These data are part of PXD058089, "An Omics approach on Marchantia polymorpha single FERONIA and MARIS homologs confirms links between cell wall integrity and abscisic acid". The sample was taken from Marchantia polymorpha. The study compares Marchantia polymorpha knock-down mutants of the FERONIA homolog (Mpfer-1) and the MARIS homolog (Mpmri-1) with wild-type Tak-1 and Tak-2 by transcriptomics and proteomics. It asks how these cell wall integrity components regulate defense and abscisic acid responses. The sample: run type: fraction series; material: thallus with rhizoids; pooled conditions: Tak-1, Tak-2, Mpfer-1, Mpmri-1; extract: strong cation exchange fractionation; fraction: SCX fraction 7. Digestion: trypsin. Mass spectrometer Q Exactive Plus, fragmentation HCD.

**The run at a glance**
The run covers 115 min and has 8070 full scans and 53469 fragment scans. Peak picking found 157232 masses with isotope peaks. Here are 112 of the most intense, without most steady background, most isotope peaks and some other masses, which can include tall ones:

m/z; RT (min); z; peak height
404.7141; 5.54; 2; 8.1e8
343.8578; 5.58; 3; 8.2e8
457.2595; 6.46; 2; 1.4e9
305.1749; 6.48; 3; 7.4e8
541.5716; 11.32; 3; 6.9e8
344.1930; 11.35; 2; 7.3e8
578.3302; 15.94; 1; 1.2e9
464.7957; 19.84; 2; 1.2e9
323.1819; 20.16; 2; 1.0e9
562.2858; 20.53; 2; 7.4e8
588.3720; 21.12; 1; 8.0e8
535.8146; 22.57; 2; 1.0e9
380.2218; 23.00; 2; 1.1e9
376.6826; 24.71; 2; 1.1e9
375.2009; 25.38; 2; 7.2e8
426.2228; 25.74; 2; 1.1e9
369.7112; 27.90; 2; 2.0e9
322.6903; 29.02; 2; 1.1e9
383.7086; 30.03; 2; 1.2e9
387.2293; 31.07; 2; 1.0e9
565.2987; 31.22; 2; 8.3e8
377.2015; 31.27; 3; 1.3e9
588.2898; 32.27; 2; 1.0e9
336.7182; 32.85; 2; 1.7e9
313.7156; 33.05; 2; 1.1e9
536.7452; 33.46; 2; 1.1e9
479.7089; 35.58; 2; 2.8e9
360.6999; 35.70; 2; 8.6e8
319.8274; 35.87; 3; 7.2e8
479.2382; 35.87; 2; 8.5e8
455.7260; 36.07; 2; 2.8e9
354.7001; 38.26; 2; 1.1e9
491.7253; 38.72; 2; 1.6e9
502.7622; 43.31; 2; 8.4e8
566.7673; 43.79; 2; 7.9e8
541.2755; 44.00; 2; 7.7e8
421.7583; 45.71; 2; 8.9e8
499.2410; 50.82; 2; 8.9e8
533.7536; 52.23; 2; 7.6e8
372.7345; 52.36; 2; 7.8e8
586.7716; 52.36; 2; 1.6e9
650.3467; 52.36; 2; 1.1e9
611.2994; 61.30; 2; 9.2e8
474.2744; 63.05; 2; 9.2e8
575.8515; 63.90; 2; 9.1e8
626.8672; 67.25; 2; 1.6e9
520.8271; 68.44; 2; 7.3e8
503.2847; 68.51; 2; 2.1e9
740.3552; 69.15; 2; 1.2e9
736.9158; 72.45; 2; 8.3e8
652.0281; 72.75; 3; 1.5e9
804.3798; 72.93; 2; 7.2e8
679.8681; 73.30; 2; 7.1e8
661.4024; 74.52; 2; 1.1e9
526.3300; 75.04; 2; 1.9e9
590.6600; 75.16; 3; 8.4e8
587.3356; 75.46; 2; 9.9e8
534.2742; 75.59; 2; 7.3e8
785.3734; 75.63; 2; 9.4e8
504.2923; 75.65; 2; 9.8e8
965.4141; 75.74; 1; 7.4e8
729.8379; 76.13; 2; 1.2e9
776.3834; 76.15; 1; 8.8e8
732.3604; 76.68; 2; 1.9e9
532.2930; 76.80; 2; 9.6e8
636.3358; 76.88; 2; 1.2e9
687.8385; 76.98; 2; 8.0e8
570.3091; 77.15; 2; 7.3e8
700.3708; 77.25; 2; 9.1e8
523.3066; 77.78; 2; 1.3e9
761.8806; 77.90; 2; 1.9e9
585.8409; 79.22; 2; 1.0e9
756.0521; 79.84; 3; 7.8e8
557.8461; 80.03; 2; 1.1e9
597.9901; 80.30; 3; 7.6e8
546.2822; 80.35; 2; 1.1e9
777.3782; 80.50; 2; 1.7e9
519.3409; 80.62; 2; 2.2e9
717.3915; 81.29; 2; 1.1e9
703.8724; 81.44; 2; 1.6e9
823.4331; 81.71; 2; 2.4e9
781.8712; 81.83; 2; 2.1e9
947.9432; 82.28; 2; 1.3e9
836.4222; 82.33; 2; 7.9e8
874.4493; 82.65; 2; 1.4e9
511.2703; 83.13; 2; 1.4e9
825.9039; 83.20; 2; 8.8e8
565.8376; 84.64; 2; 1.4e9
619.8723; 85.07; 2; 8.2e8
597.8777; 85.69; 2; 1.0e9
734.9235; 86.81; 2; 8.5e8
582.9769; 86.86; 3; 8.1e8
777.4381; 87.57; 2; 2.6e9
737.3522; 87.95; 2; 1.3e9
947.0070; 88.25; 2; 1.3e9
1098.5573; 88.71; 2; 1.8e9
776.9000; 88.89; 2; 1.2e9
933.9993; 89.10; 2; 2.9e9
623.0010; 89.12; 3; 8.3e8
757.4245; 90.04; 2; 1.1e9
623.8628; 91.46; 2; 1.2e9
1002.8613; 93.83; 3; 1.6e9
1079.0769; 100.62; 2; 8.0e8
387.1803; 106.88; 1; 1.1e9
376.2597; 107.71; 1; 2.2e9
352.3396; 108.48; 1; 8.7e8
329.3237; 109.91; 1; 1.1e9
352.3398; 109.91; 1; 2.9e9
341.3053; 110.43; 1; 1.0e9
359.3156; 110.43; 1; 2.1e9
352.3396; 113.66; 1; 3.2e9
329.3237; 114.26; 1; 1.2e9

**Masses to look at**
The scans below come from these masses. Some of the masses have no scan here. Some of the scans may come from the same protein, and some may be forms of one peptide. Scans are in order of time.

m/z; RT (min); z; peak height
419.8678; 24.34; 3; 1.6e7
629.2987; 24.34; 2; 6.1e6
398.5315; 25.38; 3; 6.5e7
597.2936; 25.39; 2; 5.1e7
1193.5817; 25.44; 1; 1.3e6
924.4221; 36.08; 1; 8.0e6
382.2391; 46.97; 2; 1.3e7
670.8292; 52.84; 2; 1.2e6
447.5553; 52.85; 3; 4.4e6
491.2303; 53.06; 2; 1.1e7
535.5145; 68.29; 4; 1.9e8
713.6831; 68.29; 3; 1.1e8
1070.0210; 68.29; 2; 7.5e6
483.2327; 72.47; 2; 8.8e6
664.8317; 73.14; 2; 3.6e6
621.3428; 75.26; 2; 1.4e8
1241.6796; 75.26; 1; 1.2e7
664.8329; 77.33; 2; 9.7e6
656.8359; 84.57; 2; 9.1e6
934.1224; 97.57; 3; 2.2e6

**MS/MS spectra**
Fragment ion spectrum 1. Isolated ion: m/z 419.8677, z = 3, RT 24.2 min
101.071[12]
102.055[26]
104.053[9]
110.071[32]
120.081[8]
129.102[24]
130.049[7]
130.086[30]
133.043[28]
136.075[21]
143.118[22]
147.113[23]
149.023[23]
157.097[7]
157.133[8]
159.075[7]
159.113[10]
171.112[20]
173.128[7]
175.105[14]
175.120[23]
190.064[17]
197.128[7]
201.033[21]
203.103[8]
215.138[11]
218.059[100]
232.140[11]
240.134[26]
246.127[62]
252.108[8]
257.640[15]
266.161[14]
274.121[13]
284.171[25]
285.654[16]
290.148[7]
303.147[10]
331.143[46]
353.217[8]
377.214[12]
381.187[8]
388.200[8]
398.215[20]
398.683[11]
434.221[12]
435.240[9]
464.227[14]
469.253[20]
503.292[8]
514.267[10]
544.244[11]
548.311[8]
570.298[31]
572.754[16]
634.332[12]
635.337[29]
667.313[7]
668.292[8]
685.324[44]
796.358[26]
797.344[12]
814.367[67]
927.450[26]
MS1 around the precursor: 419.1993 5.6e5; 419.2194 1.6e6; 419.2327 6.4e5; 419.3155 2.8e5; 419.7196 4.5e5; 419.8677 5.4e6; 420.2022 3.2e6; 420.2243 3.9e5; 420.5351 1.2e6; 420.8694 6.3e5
Candidates:
1. LGC[Carbamidomethyl]IEDTANHK (prob. 99%)
Marked peaks:
101.071[12] (?)
102.055[26] (Imm-E)
104.053[9] (?)
110.071[32] (Imm-H)
120.081[8] (?)
129.102[24] (y1-18)
130.049[7] (?)
130.086[30] (y1-17)
133.043[28] (Imm-C(cam))
136.075[21] (?)
143.118[22] (a2)
147.113[23] (y1)
149.023[23] (?)
157.097[7] (?)
157.133[8] (?)
159.075[7] (?)
159.113[10] (?)
171.112[20] (b2)
173.128[7] (?)
175.105[14] (?)
175.120[23] (?)
190.064[17] (GC[Carbamidomethyl]-28 internal)
197.128[7] (?)
201.033[21] (?)
203.103[8] (?)
215.138[11] (?)
218.059[100] (GC[Carbamidomethyl] internal)
232.140[11] (?)
240.134[26] (?)
246.127[62] (C[Carbamidomethyl]I-28 internal)
252.108[8] (NH internal)
257.640[15] (?)
266.161[14] (y2-18)
274.121[13] (C[Carbamidomethyl]I internal)
284.171[25] (y2)
285.654[16] (y5^2)
290.148[7] (?)
303.147[10] (a3)
331.143[46] (b3)
353.217[8] (?)
377.214[12] (?)
381.187[8] (y3-17)
388.200[8] (?)
398.215[20] (y3)
398.683[11] (y7-18^2)
434.221[12] (?)
435.240[9] (?)
464.227[14] (y8^2)
469.253[20] (y4)
503.292[8] (?)
514.267[10] (?)
544.244[11] (y9^2)
548.311[8] (?)
570.298[31] (y5)
572.754[16] (y10^2)
634.332[12] (?)
635.337[29] (?)
667.313[7] (y6-18)
668.292[8] (y6-17)
685.324[44] (y6)
796.358[26] (y7-18)
797.344[12] (y7-17)
814.367[67] (y7)
927.450[26] (y8)

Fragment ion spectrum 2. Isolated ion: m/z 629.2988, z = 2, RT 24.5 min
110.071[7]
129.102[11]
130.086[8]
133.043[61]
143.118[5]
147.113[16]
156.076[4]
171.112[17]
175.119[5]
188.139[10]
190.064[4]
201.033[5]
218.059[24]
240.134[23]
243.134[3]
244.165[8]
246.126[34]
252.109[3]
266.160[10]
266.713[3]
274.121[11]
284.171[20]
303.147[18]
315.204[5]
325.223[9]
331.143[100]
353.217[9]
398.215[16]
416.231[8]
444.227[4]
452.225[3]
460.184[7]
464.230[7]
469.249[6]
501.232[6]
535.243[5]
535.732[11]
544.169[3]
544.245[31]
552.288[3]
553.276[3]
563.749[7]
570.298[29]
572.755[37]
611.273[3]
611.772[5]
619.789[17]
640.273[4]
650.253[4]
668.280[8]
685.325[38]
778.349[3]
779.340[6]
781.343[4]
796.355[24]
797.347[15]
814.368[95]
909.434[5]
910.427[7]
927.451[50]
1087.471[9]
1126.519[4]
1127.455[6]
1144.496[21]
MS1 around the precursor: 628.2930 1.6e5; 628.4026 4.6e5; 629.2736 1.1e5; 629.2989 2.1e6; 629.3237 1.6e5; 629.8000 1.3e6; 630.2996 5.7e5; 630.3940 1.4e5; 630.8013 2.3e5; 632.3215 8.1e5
The same neutral mass as scan 1, in a different charge state and at about the same time. Recurring here: scan 1's y4, y5, y6, y7, y8, y8^2, y9^2 and y10^2.
Candidates:
1. LGC[Carbamidomethyl]IEDTANHK (prob. 99%)
Marked peaks:
110.071[7] (Imm-H)
129.102[11] (y1-18)
130.086[8] (y1-17)
133.043[61] (Imm-C(cam))
143.118[5] (a2)
147.113[16] (y1)
156.076[4] (?)
171.112[17] (b2)
175.119[5] (?)
188.139[10] (?)
190.064[4] (GC[Carbamidomethyl]-28 internal)
201.033[5] (?)
218.059[24] (GC[Carbamidomethyl] internal)
240.134[23] (?)
243.134[3] (IE internal)
244.165[8] (?)
246.126[34] (C[Carbamidomethyl]I-28 internal)
252.109[3] (NH internal)
266.160[10] (y2-18)
266.713[3] (?)
274.121[11] (C[Carbamidomethyl]I internal)
284.171[20] (y2)
303.147[18] (a3)
315.204[5] (?)
325.223[9] (?)
331.143[100] (b3)
353.217[9] (?)
398.215[16] (y3)
416.231[8] (a4)
444.227[4] (b4)
452.225[3] (y4-17)
460.184[7] (GC[Carbamidomethyl]IE internal)
464.230[7] (y8^2)
469.249[6] (y4)
501.232[6] (?)
535.243[5] (y9-18^2)
535.732[11] (y9-17^2)
544.169[3] (?)
544.245[31] (y9^2)
552.288[3] (y5-18)
553.276[3] (y5-17)
563.749[7] (y10-18^2)
570.298[29] (y5)
572.755[37] (y10^2)
611.273[3] (?)
611.772[5] (?)
619.789[17] (?)
640.273[4] (?)
650.253[4] (?)
668.280[8] (?)
685.325[38] (y6)
778.349[3] (?)
779.340[6] (?)
781.343[4] (?)
796.355[24] (y7-18)
797.347[15] (y7-17)
814.368[95] (y7)
909.434[5] (y8-18)
910.427[7] (y8-17)
927.451[50] (y8)
1087.471[9] (?)
1126.519[4] (?)
1127.455[6] (?)
1144.496[21] (y10)

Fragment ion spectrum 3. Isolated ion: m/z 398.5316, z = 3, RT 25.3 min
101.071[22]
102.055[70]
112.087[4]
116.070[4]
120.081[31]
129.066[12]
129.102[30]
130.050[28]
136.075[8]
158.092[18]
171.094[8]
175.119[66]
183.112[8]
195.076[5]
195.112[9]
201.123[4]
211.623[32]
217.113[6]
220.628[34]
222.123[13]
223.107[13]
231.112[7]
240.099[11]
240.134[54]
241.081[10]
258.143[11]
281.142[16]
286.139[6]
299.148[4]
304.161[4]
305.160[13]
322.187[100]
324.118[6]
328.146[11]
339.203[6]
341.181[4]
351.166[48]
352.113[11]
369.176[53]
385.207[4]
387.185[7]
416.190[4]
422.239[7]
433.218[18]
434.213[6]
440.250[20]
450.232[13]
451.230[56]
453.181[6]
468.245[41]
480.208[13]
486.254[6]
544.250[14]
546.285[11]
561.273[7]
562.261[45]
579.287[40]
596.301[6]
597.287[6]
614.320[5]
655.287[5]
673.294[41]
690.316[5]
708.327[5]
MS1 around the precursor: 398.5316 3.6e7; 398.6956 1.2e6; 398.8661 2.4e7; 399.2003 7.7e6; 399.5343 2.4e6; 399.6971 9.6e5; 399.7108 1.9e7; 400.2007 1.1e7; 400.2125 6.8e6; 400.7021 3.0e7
Candidates:
1. EKEVEQEFR (prob. 99%)
Marked peaks:
101.071[22] (Imm-Q)
102.055[70] (a1)
112.087[4] (Imm-R-17)
116.070[4] (?)
120.081[31] (Imm-F)
129.066[12] (?)
129.102[30] (?)
130.050[28] (?)
136.075[8] (?)
158.092[18] (y1-17)
171.094[8] (?)
175.119[66] (y1)
183.112[8] (?)
195.076[5] (?)
195.112[9] (?)
201.123[4] (?)
211.623[32] (?)
217.113[6] (y3-18^2)
220.628[34] (?)
222.123[13] (?)
223.107[13] (?)
231.112[7] (?)
240.099[11] (?)
240.134[54] (b2-18)
241.081[10] (?)
258.143[11] (b2)
281.142[16] (y4-18^2)
286.139[6] (?)
299.148[4] (b5-18^2)
304.161[4] (?)
305.160[13] (y2-17)
322.187[100] (y2)
324.118[6] (?)
328.146[11] (?)
339.203[6] (?)
341.181[4] (?)
351.166[48] (?)
352.113[11] (?)
369.176[53] (b3-18)
385.207[4] (?)
387.185[7] (b3)
416.190[4] (?)
422.239[7] (?)
433.218[18] (y3-18)
434.213[6] (?)
440.250[20] (?)
450.232[13] (?)
451.230[56] (y3)
453.181[6] (?)
468.245[41] (b4-18)
480.208[13] (?)
486.254[6] (b4)
544.250[14] (?)
546.285[11] (?)
561.273[7] (y4-18)
562.261[45] (y4-17)
579.287[40] (y4)
596.301[6] (?)
597.287[6] (b5-18)
614.320[5] (?)
655.287[5] (?)
673.294[41] (?)
690.316[5] (y5-18)
708.327[5] (y5)

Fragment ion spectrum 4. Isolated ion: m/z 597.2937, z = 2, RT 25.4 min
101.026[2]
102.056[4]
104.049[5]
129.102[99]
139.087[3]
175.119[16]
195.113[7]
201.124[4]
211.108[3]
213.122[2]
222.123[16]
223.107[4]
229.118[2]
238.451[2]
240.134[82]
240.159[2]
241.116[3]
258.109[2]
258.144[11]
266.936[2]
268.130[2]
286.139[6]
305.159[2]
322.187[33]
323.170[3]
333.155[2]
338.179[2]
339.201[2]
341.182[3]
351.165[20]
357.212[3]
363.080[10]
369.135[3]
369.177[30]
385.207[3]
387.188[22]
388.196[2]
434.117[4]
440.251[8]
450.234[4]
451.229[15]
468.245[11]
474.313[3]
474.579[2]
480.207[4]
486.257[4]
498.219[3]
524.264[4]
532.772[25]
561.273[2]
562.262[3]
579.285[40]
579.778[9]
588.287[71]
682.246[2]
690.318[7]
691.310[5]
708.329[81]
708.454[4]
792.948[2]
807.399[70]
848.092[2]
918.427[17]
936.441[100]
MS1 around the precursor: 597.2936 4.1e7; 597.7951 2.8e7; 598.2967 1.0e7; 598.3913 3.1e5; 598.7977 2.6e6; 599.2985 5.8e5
Same neutral mass as scan 3, at another charge and at about the same time. Shared peaks include scan 3's b2, b3, b4, y1, y2, y3, y4 and y5.
Candidates:
1. EKEVEQEFR (prob. 99%)
Marked peaks:
101.026[2] (?)
102.056[4] (a1)
104.049[5] (?)
129.102[99] (?)
139.087[3] (?)
175.119[16] (y1)
195.113[7] (?)
201.124[4] (EV-28 internal)
211.108[3] (EV-18 internal)
213.122[2] (?)
222.123[16] (?)
223.107[4] (?)
229.118[2] (EV internal)
238.451[2] (?)
240.134[82] (b2-18)
240.159[2] (?)
241.116[3] (b2-17)
258.109[2] (EQ internal)
258.144[11] (b2)
266.936[2] (?)
268.130[2] (?)
286.139[6] (?)
305.159[2] (y2-17)
322.187[33] (y2)
323.170[3] (?)
333.155[2] (?)
338.179[2] (?)
339.201[2] (KEV-18 internal)
341.182[3] (?)
351.165[20] (?)
357.212[3] (KEV internal)
363.080[10] (?)
369.135[3] (?)
369.177[30] (b3-18)
385.207[3] (?)
387.188[22] (b3)
388.196[2] (?)
434.117[4] (?)
440.251[8] (?)
450.234[4] (?)
451.229[15] (y3)
468.245[11] (b4-18)
474.313[3] (?)
474.579[2] (?)
480.207[4] (?)
486.257[4] (b4)
498.219[3] (?)
524.264[4] (y8-17^2)
532.772[25] (y8^2)
561.273[2] (y4-18)
562.262[3] (y4-17)
579.285[40] (y4)
579.778[9] (?)
588.287[71] (precursor-18^2)
682.246[2] (?)
690.318[7] (y5-18)
691.310[5] (y5-17)
708.329[81] (y5)
708.454[4] (?)
792.948[2] (?)
807.399[70] (y6)
848.092[2] (?)
918.427[17] (y7-18)
936.441[100] (y7)

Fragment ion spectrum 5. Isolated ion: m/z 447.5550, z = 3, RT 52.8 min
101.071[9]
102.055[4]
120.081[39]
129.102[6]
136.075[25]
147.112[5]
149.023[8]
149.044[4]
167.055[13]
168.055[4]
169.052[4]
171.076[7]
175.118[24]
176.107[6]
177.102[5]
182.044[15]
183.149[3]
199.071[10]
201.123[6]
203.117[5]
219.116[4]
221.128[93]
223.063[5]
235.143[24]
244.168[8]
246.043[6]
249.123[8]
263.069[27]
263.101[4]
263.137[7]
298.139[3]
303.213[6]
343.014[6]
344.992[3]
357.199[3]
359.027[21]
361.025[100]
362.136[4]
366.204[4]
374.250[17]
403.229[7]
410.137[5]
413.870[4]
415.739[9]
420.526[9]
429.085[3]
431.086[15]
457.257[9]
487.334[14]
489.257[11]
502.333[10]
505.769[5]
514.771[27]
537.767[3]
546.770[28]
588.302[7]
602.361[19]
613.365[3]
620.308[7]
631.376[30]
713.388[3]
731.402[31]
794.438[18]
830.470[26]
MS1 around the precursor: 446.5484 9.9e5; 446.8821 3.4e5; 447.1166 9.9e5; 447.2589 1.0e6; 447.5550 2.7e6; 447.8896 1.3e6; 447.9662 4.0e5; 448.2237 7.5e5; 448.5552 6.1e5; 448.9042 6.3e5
Candidates:
1. TFDM[Oxidation]VEDIAKR (prob. 99%)
Marked peaks:
101.071[9] (?)
102.055[4] (Imm-E)
120.081[39] (Imm-F)
129.102[6] (?)
136.075[25] (?)
147.112[5] (?)
149.023[8] (?)
149.044[4] (?)
167.055[13] (?)
168.055[4] (?)
169.052[4] (?)
171.076[7] (?)
175.118[24] (y1)
176.107[6] (?)
177.102[5] (?)
182.044[15] (?)
183.149[3] (?)
199.071[10] (?)
201.123[6] (?)
203.117[5] (?)
219.116[4] (?)
221.128[93] (a2)
223.063[5] (?)
235.143[24] (?)
244.168[8] (y4^2)
246.043[6] (?)
249.123[8] (b2)
263.069[27] (DM[Oxidation] internal)
263.101[4] (FD internal)
263.137[7] (?)
298.139[3] (?)
303.213[6] (y2)
343.014[6] (?)
344.992[3] (?)
357.199[3] (y6-18^2)
359.027[21] (?)
361.025[100] (?)
362.136[4] (DM[Oxidation]V internal)
366.204[4] (y6^2)
374.250[17] (y3)
403.229[7] (?)
410.137[5] (FDM[Oxidation] internal)
413.870[4] (y10^3)
415.739[9] (y7^2)
420.526[9] (?)
429.085[3] (?)
431.086[15] (?)
457.257[9] (y8-64^2)
487.334[14] (y4)
489.257[11] (y8^2)
502.333[10] (?)
505.769[5] (?)
514.771[27] (y9-64^2)
537.767[3] (y9-18^2)
546.770[28] (y9^2)
588.302[7] (y10-64^2)
602.361[19] (y5)
613.365[3] (?)
620.308[7] (y10^2)
631.376[30] (?)
713.388[3] (y6-18)
731.402[31] (y6)
794.438[18] (?)
830.470[26] (y7)

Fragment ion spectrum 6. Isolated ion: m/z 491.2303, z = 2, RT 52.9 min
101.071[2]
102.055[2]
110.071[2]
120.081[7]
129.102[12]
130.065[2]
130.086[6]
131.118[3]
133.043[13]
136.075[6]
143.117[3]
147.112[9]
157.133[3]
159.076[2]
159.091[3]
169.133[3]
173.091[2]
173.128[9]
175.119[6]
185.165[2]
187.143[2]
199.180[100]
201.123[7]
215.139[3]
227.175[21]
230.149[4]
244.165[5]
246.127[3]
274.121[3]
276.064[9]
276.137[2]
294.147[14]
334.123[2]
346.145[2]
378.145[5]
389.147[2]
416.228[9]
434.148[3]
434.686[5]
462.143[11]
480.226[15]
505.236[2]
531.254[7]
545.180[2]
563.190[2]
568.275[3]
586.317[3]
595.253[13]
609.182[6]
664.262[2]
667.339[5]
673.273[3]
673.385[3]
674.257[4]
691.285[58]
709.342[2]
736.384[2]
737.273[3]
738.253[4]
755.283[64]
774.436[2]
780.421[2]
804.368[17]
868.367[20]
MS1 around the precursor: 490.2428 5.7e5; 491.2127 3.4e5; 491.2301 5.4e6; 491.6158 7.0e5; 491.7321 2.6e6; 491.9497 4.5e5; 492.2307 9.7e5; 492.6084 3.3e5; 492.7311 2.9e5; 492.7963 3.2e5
Candidates:
1. LLC[Carbamidomethyl]DWM[Oxidation]K (prob. 99%)
Marked peaks:
101.071[2] (?)
102.055[2] (?)
110.071[2] (?)
120.081[7] (?)
129.102[12] (y1-18)
130.065[2] (?)
130.086[6] (y1-17)
131.118[3] (?)
133.043[13] (Imm-C(cam))
136.075[6] (?)
143.117[3] (?)
147.112[9] (y1)
157.133[3] (?)
159.076[2] (?)
159.091[3] (Imm-W)
169.133[3] (?)
173.091[2] (?)
173.128[9] (?)
175.119[6] (?)
185.165[2] (?)
187.143[2] (?)
199.180[100] (a2)
201.123[7] (?)
215.139[3] (?)
227.175[21] (b2)
230.149[4] (y2-64)
244.165[5] (?)
246.127[3] (LC[Carbamidomethyl]-28 internal)
274.121[3] (LC[Carbamidomethyl] internal)
276.064[9] (C[Carbamidomethyl]D internal)
276.137[2] (y2-18)
294.147[14] (y2)
334.123[2] (WM[Oxidation] internal)
346.145[2] (y5-64^2)
378.145[5] (y5^2)
389.147[2] (LC[Carbamidomethyl]D internal)
416.228[9] (y3-64)
434.148[3] (?)
434.686[5] (y6^2)
462.143[11] (C[Carbamidomethyl]DW internal)
480.226[15] (y3)
505.236[2] (?)
531.254[7] (y4-64)
545.180[2] (?)
563.190[2] (?)
568.275[3] (?)
586.317[3] (?)
595.253[13] (y4)
609.182[6] (C[Carbamidomethyl]DWM[Oxidation] internal)
664.262[2] (?)
667.339[5] (?)
673.273[3] (?)
673.385[3] (?)
674.257[4] (?)
691.285[58] (y5-64)
709.342[2] (?)
736.384[2] (?)
737.273[3] (y5-18)
738.253[4] (y5-17)
755.283[64] (y5)
774.436[2] (?)
780.421[2] (?)
804.368[17] (y6-64)
868.367[20] (y6)

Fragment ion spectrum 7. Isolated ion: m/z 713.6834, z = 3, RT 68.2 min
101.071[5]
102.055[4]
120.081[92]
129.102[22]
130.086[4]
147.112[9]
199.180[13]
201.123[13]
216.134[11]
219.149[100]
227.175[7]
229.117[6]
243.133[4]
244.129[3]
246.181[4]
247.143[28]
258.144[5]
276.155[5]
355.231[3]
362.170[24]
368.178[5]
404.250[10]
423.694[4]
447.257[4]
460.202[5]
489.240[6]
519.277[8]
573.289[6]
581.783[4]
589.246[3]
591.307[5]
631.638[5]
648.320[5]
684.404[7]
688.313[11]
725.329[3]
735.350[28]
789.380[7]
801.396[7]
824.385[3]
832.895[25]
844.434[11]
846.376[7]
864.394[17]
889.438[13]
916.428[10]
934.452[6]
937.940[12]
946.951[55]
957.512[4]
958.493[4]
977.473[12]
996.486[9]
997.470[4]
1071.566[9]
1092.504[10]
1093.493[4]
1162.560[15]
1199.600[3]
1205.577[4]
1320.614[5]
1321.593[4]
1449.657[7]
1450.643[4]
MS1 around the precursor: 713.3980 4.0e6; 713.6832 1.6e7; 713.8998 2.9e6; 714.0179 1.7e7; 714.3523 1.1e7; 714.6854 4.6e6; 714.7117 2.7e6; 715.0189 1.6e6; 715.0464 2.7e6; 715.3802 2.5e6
Candidates:
1. FVDISKEDLDLESEDKEK (prob. 99%)
Marked peaks:
101.071[5] (?)
102.055[4] (Imm-E)
120.081[92] (Imm-F)
129.102[22] (y1-18)
130.086[4] (y1-17)
147.112[9] (y1)
199.180[13] (?)
201.123[13] (IS internal)
216.134[11] (SK internal)
219.149[100] (a2)
227.175[7] (?)
229.117[6] (DI internal)
243.133[4] (LE internal)
244.129[3] (DK internal)
246.181[4] (?)
247.143[28] (b2)
258.144[5] (y2-18)
276.155[5] (y2)
355.231[3] (?)
362.170[24] (b3)
368.178[5] (y6^2)
404.250[10] (y3)
423.694[4] (y7-18^2)
447.257[4] (?)
460.202[5] (SKED internal)
489.240[6] (y8^2)
519.277[8] (y4)
573.289[6] (?)
581.783[4] (b10^2)
589.246[3] (?)
591.307[5] (?)
631.638[5] (y16^3)
648.320[5] (y5)
684.404[7] (?)
688.313[11] (?)
725.329[3] (y12^2)
735.350[28] (y6)
789.380[7] (y13^2)
801.396[7] (?)
824.385[3] (y14-17^2)
832.895[25] (y14^2)
844.434[11] (?)
846.376[7] (y7-18)
864.394[17] (y7)
889.438[13] (y15^2)
916.428[10] (?)
934.452[6] (b8)
937.940[12] (y16-18^2)
946.951[55] (y16^2)
957.512[4] (?)
958.493[4] (?)
977.473[12] (y8)
996.486[9] (y17^2)
997.470[4] (?)
1071.566[9] (?)
1092.504[10] (y9)
1093.493[4] (?)
1162.560[15] (b10)
1199.600[3] (?)
1205.577[4] (y10)
1320.614[5] (y11)
1321.593[4] (?)
1449.657[7] (y12)
1450.643[4] (?)

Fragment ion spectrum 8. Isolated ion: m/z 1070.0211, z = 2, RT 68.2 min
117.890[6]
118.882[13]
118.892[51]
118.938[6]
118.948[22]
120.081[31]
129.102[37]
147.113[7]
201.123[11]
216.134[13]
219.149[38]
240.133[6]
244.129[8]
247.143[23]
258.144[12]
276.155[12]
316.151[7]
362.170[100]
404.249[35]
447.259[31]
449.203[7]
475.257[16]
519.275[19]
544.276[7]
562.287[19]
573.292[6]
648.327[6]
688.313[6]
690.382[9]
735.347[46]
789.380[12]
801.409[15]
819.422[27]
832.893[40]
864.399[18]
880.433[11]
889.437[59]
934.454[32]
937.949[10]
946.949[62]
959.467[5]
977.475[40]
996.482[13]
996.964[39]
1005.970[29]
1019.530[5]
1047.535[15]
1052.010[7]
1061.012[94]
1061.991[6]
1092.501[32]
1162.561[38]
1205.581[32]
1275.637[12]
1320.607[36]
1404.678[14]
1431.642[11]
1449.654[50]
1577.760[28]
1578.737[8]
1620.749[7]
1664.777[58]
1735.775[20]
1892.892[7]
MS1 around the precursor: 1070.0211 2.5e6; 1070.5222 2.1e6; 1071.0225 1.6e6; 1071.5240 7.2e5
Same neutral mass as scan 7, at another charge and at about the same time. Shared peaks include scan 7's y10, y11, y12, y13^2, y14^2, y15^2, y16^2 and y17^2.
Candidates:
1. FVDISKEDLDLESEDKEK (prob. 99%)
Marked peaks:
117.890[6] (?)
118.882[13] (?)
118.892[51] (?)
118.938[6] (?)
118.948[22] (?)
120.081[31] (Imm-F)
129.102[37] (y1-18)
147.113[7] (y1)
201.123[11] (IS internal)
216.134[13] (SK internal)
219.149[38] (a2)
240.133[6] (?)
244.129[8] (DK internal)
247.143[23] (b2)
258.144[12] (y2-18)
276.155[12] (y2)
316.151[7] (DIS internal)
362.170[100] (b3)
404.249[35] (y3)
447.259[31] (a4)
449.203[7] (?)
475.257[16] (b4)
519.275[19] (y4)
544.276[7] (b5-18)
562.287[19] (b5)
573.292[6] (?)
648.327[6] (y5)
688.313[6] (?)
690.382[9] (b6)
735.347[46] (y6)
789.380[12] (y13^2)
801.409[15] (b7-18)
819.422[27] (b7)
832.893[40] (y14^2)
864.399[18] (y7)
880.433[11] (y15-18^2)
889.437[59] (y15^2)
934.454[32] (b8)
937.949[10] (y16-18^2)
946.949[62] (y16^2)
959.467[5] (y8-18)
977.475[40] (y8)
996.482[13] (y17^2)
996.964[39] (b17^2)
1005.970[29] (?)
1019.530[5] (?)
1047.535[15] (b9)
1052.010[7] (?)
1061.012[94] (precursor-18^2)
1061.991[6] (?)
1092.501[32] (y9)
1162.561[38] (b10)
1205.581[32] (y10)
1275.637[12] (b11)
1320.607[36] (y11)
1404.678[14] (b12)
1431.642[11] (y12-18)
1449.654[50] (y12)
1577.760[28] (y13)
1578.737[8] (?)
1620.749[7] (b14)
1664.777[58] (y14)
1735.775[20] (b15)
1892.892[7] (y16)

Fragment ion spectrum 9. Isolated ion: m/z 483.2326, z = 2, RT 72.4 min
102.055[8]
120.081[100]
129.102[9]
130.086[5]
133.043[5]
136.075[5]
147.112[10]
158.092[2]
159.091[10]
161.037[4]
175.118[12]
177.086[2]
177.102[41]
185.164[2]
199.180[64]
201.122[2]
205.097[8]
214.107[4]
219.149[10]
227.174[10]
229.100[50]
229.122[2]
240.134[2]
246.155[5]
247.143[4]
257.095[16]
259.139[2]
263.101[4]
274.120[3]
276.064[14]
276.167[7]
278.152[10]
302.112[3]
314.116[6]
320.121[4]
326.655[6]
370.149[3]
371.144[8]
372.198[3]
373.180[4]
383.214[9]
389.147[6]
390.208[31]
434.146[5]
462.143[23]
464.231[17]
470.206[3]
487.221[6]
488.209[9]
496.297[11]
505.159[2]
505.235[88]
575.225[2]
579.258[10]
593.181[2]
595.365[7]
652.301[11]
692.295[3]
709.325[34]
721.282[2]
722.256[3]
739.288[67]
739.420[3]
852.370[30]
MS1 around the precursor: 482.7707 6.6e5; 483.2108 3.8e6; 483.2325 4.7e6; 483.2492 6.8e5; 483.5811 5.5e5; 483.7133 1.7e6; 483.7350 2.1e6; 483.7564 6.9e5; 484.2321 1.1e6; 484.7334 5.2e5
Relative to scan 6, this peptide measures about 16.00 Da lighter. Shared peaks include that scan's b2 and y1. Shifted by that mass, divided by the ion's charge: that scan's y2 to 278.152, y3 to 464.231, y4 to 579.258, y5 to 739.288, y5^2 to 370.149.
Candidates:
1. LLC[Carbamidomethyl]DWMK (prob. 99%)
Marked peaks:
102.055[8] (?)
120.081[100] (?)
129.102[9] (y1-18)
130.086[5] (y1-17)
133.043[5] (Imm-C(cam))
136.075[5] (?)
147.112[10] (y1)
158.092[2] (?)
159.091[10] (Imm-W)
161.037[4] (?)
175.118[12] (?)
177.086[2] (?)
177.102[41] (?)
185.164[2] (?)
199.180[64] (a2)
201.122[2] (?)
205.097[8] (?)
214.107[4] (?)
219.149[10] (?)
227.174[10] (b2)
229.100[50] (?)
229.122[2] (?)
240.134[2] (?)
246.155[5] (?)
247.143[4] (?)
257.095[16] (?)
259.139[2] (?)
263.101[4] (?)
274.120[3] (?)
276.064[14] (?)
276.167[7] (?)
278.152[10] (y2)
302.112[3] (?)
314.116[6] (?)
320.121[4] (?)
326.655[6] (?)
370.149[3] (y5^2)
371.144[8] (?)
372.198[3] (?)
373.180[4] (?)
383.214[9] (?)
389.147[6] (LC[Carbamidomethyl]D internal)
390.208[31] (?)
434.146[5] (?)
462.143[23] (C[Carbamidomethyl]DW internal)
464.231[17] (y3)
470.206[3] (?)
487.221[6] (?)
488.209[9] (?)
496.297[11] (?)
505.159[2] (?)
505.235[88] (?)
575.225[2] (LC[Carbamidomethyl]DW internal)
579.258[10] (y4)
593.181[2] (C[Carbamidomethyl]DWM internal)
595.365[7] (?)
652.301[11] (?)
692.295[3] (?)
709.325[34] (?)
721.282[2] (y5-18)
722.256[3] (y5-17)
739.288[67] (y5)
739.420[3] (?)
852.370[30] (y6)

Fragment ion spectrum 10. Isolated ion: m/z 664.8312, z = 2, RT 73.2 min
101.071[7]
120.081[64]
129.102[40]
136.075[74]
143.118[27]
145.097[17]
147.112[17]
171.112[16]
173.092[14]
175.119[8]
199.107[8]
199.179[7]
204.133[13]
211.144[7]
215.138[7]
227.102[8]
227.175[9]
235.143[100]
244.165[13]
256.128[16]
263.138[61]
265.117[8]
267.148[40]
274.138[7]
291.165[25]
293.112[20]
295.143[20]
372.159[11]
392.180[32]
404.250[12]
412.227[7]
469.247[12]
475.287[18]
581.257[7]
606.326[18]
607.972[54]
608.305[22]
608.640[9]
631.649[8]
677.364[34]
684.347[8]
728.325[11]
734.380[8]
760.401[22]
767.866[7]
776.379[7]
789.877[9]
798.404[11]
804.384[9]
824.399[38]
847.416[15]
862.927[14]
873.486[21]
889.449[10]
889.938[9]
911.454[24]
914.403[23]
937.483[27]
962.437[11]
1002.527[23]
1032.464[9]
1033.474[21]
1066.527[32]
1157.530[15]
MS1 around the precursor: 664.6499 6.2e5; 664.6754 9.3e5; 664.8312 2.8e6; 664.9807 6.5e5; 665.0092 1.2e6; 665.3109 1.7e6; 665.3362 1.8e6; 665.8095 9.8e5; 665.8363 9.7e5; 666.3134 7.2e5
Candidates:
1. VYEIM[Oxidation]AMALSGK (prob. 99%)
Marked peaks:
101.071[7] (?)
120.081[64] (?)
129.102[40] (y1-18)
136.075[74] (Imm-Y)
143.118[27] (?)
145.097[17] (?)
147.112[17] (y1)
171.112[16] (?)
173.092[14] (?)
175.119[8] (?)
199.107[8] (?)
199.179[7] (?)
204.133[13] (y2)
211.144[7] (?)
215.138[7] (?)
227.102[8] (?)
227.175[9] (?)
235.143[100] (a2)
244.165[13] (?)
256.128[16] (?)
263.138[61] (b2)
265.117[8] (YE-28 internal)
267.148[40] (?)
274.138[7] (y3-17)
291.165[25] (y3)
293.112[20] (YE internal)
295.143[20] (?)
372.159[11] (?)
392.180[32] (b3)
404.250[12] (y4)
412.227[7] (?)
469.247[12] (y9^2)
475.287[18] (y5)
581.257[7] (?)
606.326[18] (y6)
607.972[54] (?)
608.305[22] (?)
608.640[9] (?)
631.649[8] (?)
677.364[34] (y7)
684.347[8] (?)
728.325[11] (?)
734.380[8] (?)
760.401[22] (y8-64)
767.866[7] (?)
776.379[7] (?)
789.877[9] (?)
798.404[11] (?)
804.384[9] (?)
824.399[38] (y8)
847.416[15] (?)
862.927[14] (?)
873.486[21] (y9-64)
889.449[10] (?)
889.938[9] (?)
911.454[24] (?)
914.403[23] (?)
937.483[27] (y9)
962.437[11] (?)
1002.527[23] (y10-64)
1032.464[9] (?)
1033.474[21] (?)
1066.527[32] (y10)
1157.530[15] (?)
Apparently also in the isolation window: TAGSVWFSSEMK, charge 2, m/z 665.31; its peaks: b2 173.092, y5 581.257, y6 728.325, y7 914.403, y10 1157.530

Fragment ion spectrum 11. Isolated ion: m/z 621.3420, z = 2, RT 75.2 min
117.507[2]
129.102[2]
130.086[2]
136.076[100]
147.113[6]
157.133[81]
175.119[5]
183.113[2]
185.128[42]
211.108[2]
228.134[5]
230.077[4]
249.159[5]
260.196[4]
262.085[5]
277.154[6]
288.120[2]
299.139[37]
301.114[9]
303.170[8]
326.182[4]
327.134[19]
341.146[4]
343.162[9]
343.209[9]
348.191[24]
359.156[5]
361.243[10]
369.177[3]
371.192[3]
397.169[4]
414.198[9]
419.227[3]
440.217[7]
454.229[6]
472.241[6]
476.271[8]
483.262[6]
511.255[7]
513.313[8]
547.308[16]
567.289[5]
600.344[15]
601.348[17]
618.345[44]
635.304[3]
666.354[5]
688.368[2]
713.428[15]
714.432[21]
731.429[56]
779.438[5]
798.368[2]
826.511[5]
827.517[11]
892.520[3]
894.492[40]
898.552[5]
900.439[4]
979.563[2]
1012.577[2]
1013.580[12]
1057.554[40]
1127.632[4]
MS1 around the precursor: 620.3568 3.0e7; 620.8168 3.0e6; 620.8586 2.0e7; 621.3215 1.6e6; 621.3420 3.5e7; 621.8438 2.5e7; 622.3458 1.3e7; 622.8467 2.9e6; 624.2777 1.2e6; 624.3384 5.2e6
Candidates:
1. AIYYLAADTIK (prob. 99%)
Marked peaks:
117.507[2] (?)
129.102[2] (y1-18)
130.086[2] (y1-17)
136.076[100] (Imm-Y)
147.113[6] (y1)
157.133[81] (a2)
175.119[5] (?)
183.113[2] (?)
185.128[42] (b2)
211.108[2] (?)
228.134[5] (?)
230.077[4] (?)
249.159[5] (IY-28 internal)
260.196[4] (y2)
262.085[5] (?)
277.154[6] (IY internal)
288.120[2] (ADT internal)
299.139[37] (YY-28 internal)
301.114[9] (?)
303.170[8] (?)
326.182[4] (?)
327.134[19] (YY internal)
341.146[4] (?)
343.162[9] (?)
343.209[9] (?)
348.191[24] (b3)
359.156[5] (AADT internal)
361.243[10] (y3)
369.177[3] (?)
371.192[3] (LAAD internal)
397.169[4] (?)
414.198[9] (?)
419.227[3] (YLAA internal)
440.217[7] (IYY internal)
454.229[6] (?)
472.241[6] (?)
476.271[8] (y4)
483.262[6] (a4)
511.255[7] (b4)
513.313[8] (?)
547.308[16] (y5)
567.289[5] (?)
600.344[15] (?)
601.348[17] (?)
618.345[44] (y6)
635.304[3] (?)
666.354[5] (?)
688.368[2] (?)
713.428[15] (?)
714.432[21] (?)
731.429[56] (y7)
779.438[5] (?)
798.368[2] (?)
826.511[5] (?)
827.517[11] (?)
892.520[3] (?)
894.492[40] (y8)
898.552[5] (?)
900.439[4] (?)
979.563[2] (?)
1012.577[2] (?)
1013.580[12] (?)
1057.554[40] (y9)
1127.632[4] (?)
Apparently also in the isolation window: INDALLSGIPAR, charge 2, m/z 620.36; its peaks: y1 175.119, b2 228.134, b3 343.162, y3 343.209, b4 414.198, y5 513.313, y6 600.344, y7 713.428, y8 826.511, y10 1012.577

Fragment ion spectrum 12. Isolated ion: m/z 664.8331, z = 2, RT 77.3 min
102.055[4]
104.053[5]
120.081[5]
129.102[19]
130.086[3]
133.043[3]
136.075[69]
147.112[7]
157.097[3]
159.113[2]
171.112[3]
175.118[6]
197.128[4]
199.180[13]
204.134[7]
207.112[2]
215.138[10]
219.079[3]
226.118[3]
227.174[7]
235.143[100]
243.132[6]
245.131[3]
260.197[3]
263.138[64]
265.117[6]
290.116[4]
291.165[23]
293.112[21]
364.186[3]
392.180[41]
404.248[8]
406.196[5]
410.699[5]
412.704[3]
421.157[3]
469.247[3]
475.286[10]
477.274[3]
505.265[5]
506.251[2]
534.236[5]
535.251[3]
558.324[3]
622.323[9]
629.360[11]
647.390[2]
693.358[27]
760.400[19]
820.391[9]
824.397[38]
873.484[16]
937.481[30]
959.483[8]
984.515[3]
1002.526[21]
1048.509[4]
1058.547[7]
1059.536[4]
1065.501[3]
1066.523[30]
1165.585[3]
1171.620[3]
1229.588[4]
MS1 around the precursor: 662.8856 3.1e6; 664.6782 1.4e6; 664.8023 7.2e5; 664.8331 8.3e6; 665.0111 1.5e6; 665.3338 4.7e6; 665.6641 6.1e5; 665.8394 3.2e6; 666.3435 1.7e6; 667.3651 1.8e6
The same precursor as scan 10, but 4 min later. A modification may sit on another residue here, which would move the fragments between the two sites. Shared peaks include that scan's y2, y3, y4, y5, y8, y9, y9^2 and y10.
Candidates:
1. VYEIMAM[Oxidation]ALSGK (prob. 99%)
Marked peaks:
102.055[4] (Imm-E)
104.053[5] (Imm-M)
120.081[5] (?)
129.102[19] (y1-18)
130.086[3] (y1-17)
133.043[3] (?)
136.075[69] (Imm-Y)
147.112[7] (y1)
157.097[3] (?)
159.113[2] (?)
171.112[3] (?)
175.118[6] (?)
197.128[4] (?)
199.180[13] (?)
204.134[7] (y2)
207.112[2] (?)
215.138[10] (EI-28 internal)
219.079[3] (AM[Oxidation] internal)
226.118[3] (?)
227.174[7] (?)
235.143[100] (a2)
243.132[6] (EI internal)
245.131[3] (b2-18)
260.197[3] (?)
263.138[64] (b2)
265.117[6] (YE-28 internal)
290.116[4] (AM[Oxidation]A internal)
291.165[23] (y3)
293.112[21] (YE internal)
364.186[3] (a3)
392.180[41] (b3)
404.248[8] (y4)
406.196[5] (YEI internal)
410.699[5] (?)
412.704[3] (y8^2)
421.157[3] (MAM[Oxidation]A internal)
469.247[3] (y9^2)
475.286[10] (y5)
477.274[3] (?)
505.265[5] (b4)
506.251[2] (?)
534.236[5] (?)
535.251[3] (?)
558.324[3] (y6-64)
622.323[9] (y6)
629.360[11] (y7-64)
647.390[2] (?)
693.358[27] (y7)
760.400[19] (y8-64)
820.391[9] (?)
824.397[38] (y8)
873.484[16] (y9-64)
937.481[30] (y9)
959.483[8] (?)
984.515[3] (?)
1002.526[21] (y10-64)
1048.509[4] (y10-18)
1058.547[7] (?)
1059.536[4] (?)
1065.501[3] (?)
1066.523[30] (y10)
1165.585[3] (y11-64)
1171.620[3] (?)
1229.588[4] (y11)

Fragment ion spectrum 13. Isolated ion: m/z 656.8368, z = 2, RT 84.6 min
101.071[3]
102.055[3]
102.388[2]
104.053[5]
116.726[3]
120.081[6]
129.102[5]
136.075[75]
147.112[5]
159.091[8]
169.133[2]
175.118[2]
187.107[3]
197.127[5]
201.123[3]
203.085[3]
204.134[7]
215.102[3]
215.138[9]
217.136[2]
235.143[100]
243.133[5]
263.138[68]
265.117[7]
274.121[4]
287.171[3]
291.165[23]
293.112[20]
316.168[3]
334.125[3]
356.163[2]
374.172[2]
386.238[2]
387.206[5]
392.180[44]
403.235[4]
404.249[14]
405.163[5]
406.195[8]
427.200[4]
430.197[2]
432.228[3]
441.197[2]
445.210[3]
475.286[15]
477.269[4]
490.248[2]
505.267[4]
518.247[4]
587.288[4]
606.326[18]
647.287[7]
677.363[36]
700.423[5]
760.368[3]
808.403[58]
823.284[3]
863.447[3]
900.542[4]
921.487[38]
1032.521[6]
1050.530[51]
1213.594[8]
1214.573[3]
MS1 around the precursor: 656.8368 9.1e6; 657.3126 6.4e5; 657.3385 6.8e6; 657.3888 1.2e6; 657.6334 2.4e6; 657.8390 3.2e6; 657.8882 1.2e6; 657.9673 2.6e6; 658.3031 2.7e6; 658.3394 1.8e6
Against scan 10, this peptide measures about 15.99 Da lighter. Shared peaks include scan 10's b3, y1, y2, y3, y4, y5, y6 and y7. Shifted by that mass: scan 10's y8 to 808.403, y9 to 921.487, y10 to 1050.530.
Candidates:
1. VYEIMAMALSGK (prob. 99%)
Marked peaks:
101.071[3] (?)
102.055[3] (Imm-E)
102.388[2] (?)
104.053[5] (Imm-M)
116.726[3] (?)
120.081[6] (?)
129.102[5] (y1-18)
136.075[75] (Imm-Y)
147.112[5] (y1)
159.091[8] (?)
169.133[2] (?)
175.118[2] (?)
187.107[3] (y2-17)
197.127[5] (?)
201.123[3] (LS internal)
203.085[3] (MA internal)
204.134[7] (y2)
215.102[3] (?)
215.138[9] (EI-28 internal)
217.136[2] (?)
235.143[100] (a2)
243.133[5] (EI internal)
263.138[68] (b2)
265.117[7] (YE-28 internal)
274.121[4] (AMA internal)
287.171[3] (?)
291.165[23] (y3)
293.112[20] (YE internal)
316.168[3] (IMA internal)
334.125[3] (MAM internal)
356.163[2] (?)
374.172[2] (b3-18)
386.238[2] (y4-18)
387.206[5] (AMAL internal)
392.180[44] (b3)
403.235[4] (?)
404.249[14] (y4)
405.163[5] (MAMA internal)
406.195[8] (YEI internal)
427.200[4] (?)
430.197[2] (?)
432.228[3] (?)
441.197[2] (?)
445.210[3] (EIMA internal)
475.286[15] (y5)
477.269[4] (a4)
490.248[2] (?)
505.267[4] (b4)
518.247[4] (?)
587.288[4] (?)
606.326[18] (y6)
647.287[7] (?)
677.363[36] (y7)
700.423[5] (?)
760.368[3] (?)
808.403[58] (y8)
823.284[3] (?)
863.447[3] (?)
900.542[4] (?)
921.487[38] (y9)
1032.521[6] (y10-18)
1050.530[51] (y10)
1213.594[8] (y11)
1214.573[3] (?)

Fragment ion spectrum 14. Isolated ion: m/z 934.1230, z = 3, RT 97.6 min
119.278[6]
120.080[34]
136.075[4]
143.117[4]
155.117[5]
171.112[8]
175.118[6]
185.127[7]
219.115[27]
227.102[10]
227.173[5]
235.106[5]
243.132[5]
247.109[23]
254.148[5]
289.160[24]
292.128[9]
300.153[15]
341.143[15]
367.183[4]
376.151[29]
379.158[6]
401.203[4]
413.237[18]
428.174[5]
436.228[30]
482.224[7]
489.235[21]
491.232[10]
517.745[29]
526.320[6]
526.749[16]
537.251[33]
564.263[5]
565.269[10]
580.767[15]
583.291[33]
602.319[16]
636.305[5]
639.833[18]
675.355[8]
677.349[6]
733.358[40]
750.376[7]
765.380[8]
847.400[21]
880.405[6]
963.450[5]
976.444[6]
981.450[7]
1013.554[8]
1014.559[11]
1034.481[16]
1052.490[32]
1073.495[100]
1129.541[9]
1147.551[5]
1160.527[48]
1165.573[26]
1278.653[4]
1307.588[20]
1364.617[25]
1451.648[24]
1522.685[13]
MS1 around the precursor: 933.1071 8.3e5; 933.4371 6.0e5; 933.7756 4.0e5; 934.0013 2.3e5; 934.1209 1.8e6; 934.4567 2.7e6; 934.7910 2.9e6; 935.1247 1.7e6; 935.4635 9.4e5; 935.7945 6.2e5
Candidates:
1. M[Oxidation]VELLYDTALLASGFSPENPAEFGGR (prob. 99%)
Marked peaks:
119.278[6] (?)
120.080[34] (Imm-F)
136.075[4] (Imm-Y)
143.117[4] (?)
155.117[5] (?)
171.112[8] (?)
175.118[6] (y1)
185.127[7] (AL internal)
219.115[27] (a2)
227.102[10] (PE internal)
227.173[5] (LL internal)
235.106[5] (FS internal)
243.132[5] (EL internal)
247.109[23] (b2)
254.148[5] (?)
289.160[24] (y3)
292.128[9] (SGF internal)
300.153[15] (?)
341.143[15] (PEN internal)
367.183[4] (y7^2)
376.151[29] (b3)
379.158[6] (SGFS internal)
401.203[4] (DTAL internal)
413.237[18] (?)
428.174[5] (SPEN internal)
436.228[30] (y4)
482.224[7] (?)
489.235[21] (b4)
491.232[10] (?)
517.745[29] (?)
526.320[6] (?)
526.749[16] (?)
537.251[33] (y10^2)
564.263[5] (?)
565.269[10] (y5)
580.767[15] (y11^2)
583.291[33] (?)
602.319[16] (b5)
636.305[5] (y6)
639.833[18] (?)
675.355[8] (?)
677.349[6] (?)
733.358[40] (y7)
750.376[7] (?)
765.380[8] (b6)
847.400[21] (y8)
880.405[6] (b7)
963.450[5] (b8-18)
976.444[6] (y9)
981.450[7] (b8)
1013.554[8] (?)
1014.559[11] (?)
1034.481[16] (b9-18)
1052.490[32] (b9)
1073.495[100] (y10)
1129.541[9] (?)
1147.551[5] (?)
1160.527[48] (y11)
1165.573[26] (b10)
1278.653[4] (b11)
1307.588[20] (y12)
1364.617[25] (y13)
1451.648[24] (y14)
1522.685[13] (y15)

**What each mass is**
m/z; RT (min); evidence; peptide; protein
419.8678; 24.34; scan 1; LGC[Carbamidomethyl]IEDTANHK; Histidine kinase/HSP90-like ATPase domain-containing protein (A0AAF6BIT8)
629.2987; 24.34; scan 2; LGC[Carbamidomethyl]IEDTANHK; Histidine kinase/HSP90-like ATPase domain-containing protein (A0AAF6BIT8)
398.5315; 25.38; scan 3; EKEVEQEFR; Histidine kinase/HSP90-like ATPase domain-containing protein (A0AAF6BIT8)
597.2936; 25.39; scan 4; EKEVEQEFR; Histidine kinase/HSP90-like ATPase domain-containing protein (A0AAF6BIT8)
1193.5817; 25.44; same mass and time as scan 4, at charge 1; EKEVEQEFR; Histidine kinase/HSP90-like ATPase domain-containing protein (A0AAF6BIT8)
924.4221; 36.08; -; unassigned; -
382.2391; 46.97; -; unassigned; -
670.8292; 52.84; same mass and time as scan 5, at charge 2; TFDM[Oxidation]VEDIAKR; Histidine kinase/HSP90-like ATPase domain-containing protein (A0AAF6BIT8)
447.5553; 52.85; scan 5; TFDM[Oxidation]VEDIAKR; Histidine kinase/HSP90-like ATPase domain-containing protein (A0AAF6BIT8)
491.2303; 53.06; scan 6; LLC[Carbamidomethyl]DWM[Oxidation]K; Histidine kinase/HSP90-like ATPase domain-containing protein (A0AAF6BIT8)
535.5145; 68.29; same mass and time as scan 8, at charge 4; FVDISKEDLDLESEDKEK; Histidine kinase/HSP90-like ATPase domain-containing protein (A0AAF6BIT8)
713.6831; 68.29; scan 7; FVDISKEDLDLESEDKEK; Histidine kinase/HSP90-like ATPase domain-containing protein (A0AAF6BIT8)
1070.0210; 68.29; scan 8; FVDISKEDLDLESEDKEK; Histidine kinase/HSP90-like ATPase domain-containing protein (A0AAF6BIT8)
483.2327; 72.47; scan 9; LLC[Carbamidomethyl]DWMK; Histidine kinase/HSP90-like ATPase domain-containing protein (A0AAF6BIT8)
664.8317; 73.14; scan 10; VYEIM[Oxidation]AMALSGK; Histidine kinase/HSP90-like ATPase domain-containing protein (A0AAF6BIT8)
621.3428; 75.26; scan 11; AIYYLAADTIK; Histidine kinase/HSP90-like ATPase domain-containing protein (A0AAF6BIT8)
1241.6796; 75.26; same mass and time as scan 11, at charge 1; AIYYLAADTIK; Histidine kinase/HSP90-like ATPase domain-containing protein (A0AAF6BIT8)
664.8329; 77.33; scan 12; VYEIMAM[Oxidation]ALSGK; Histidine kinase/HSP90-like ATPase domain-containing protein (A0AAF6BIT8)
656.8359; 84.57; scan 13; VYEIMAMALSGK; Histidine kinase/HSP90-like ATPase domain-containing protein (A0AAF6BIT8)
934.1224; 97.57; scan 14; M[Oxidation]VELLYDTALLASGFSPENPAEFGGR; Histidine kinase/HSP90-like ATPase domain-containing protein (A0AAF6BIT8)

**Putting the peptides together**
- Scans 1, 2, 3, 4, 5, 6, 7, 8, 9, 10, 11, 12, 13 and 14: 8 peptides of Histidine kinase/HSP90-like ATPase domain-containing protein (Mp_5g15940, A0AAF6BIT8). These scans cover residues 515-525, 544-554, 587-597, 638-671 and 757-794 of its 836 residues.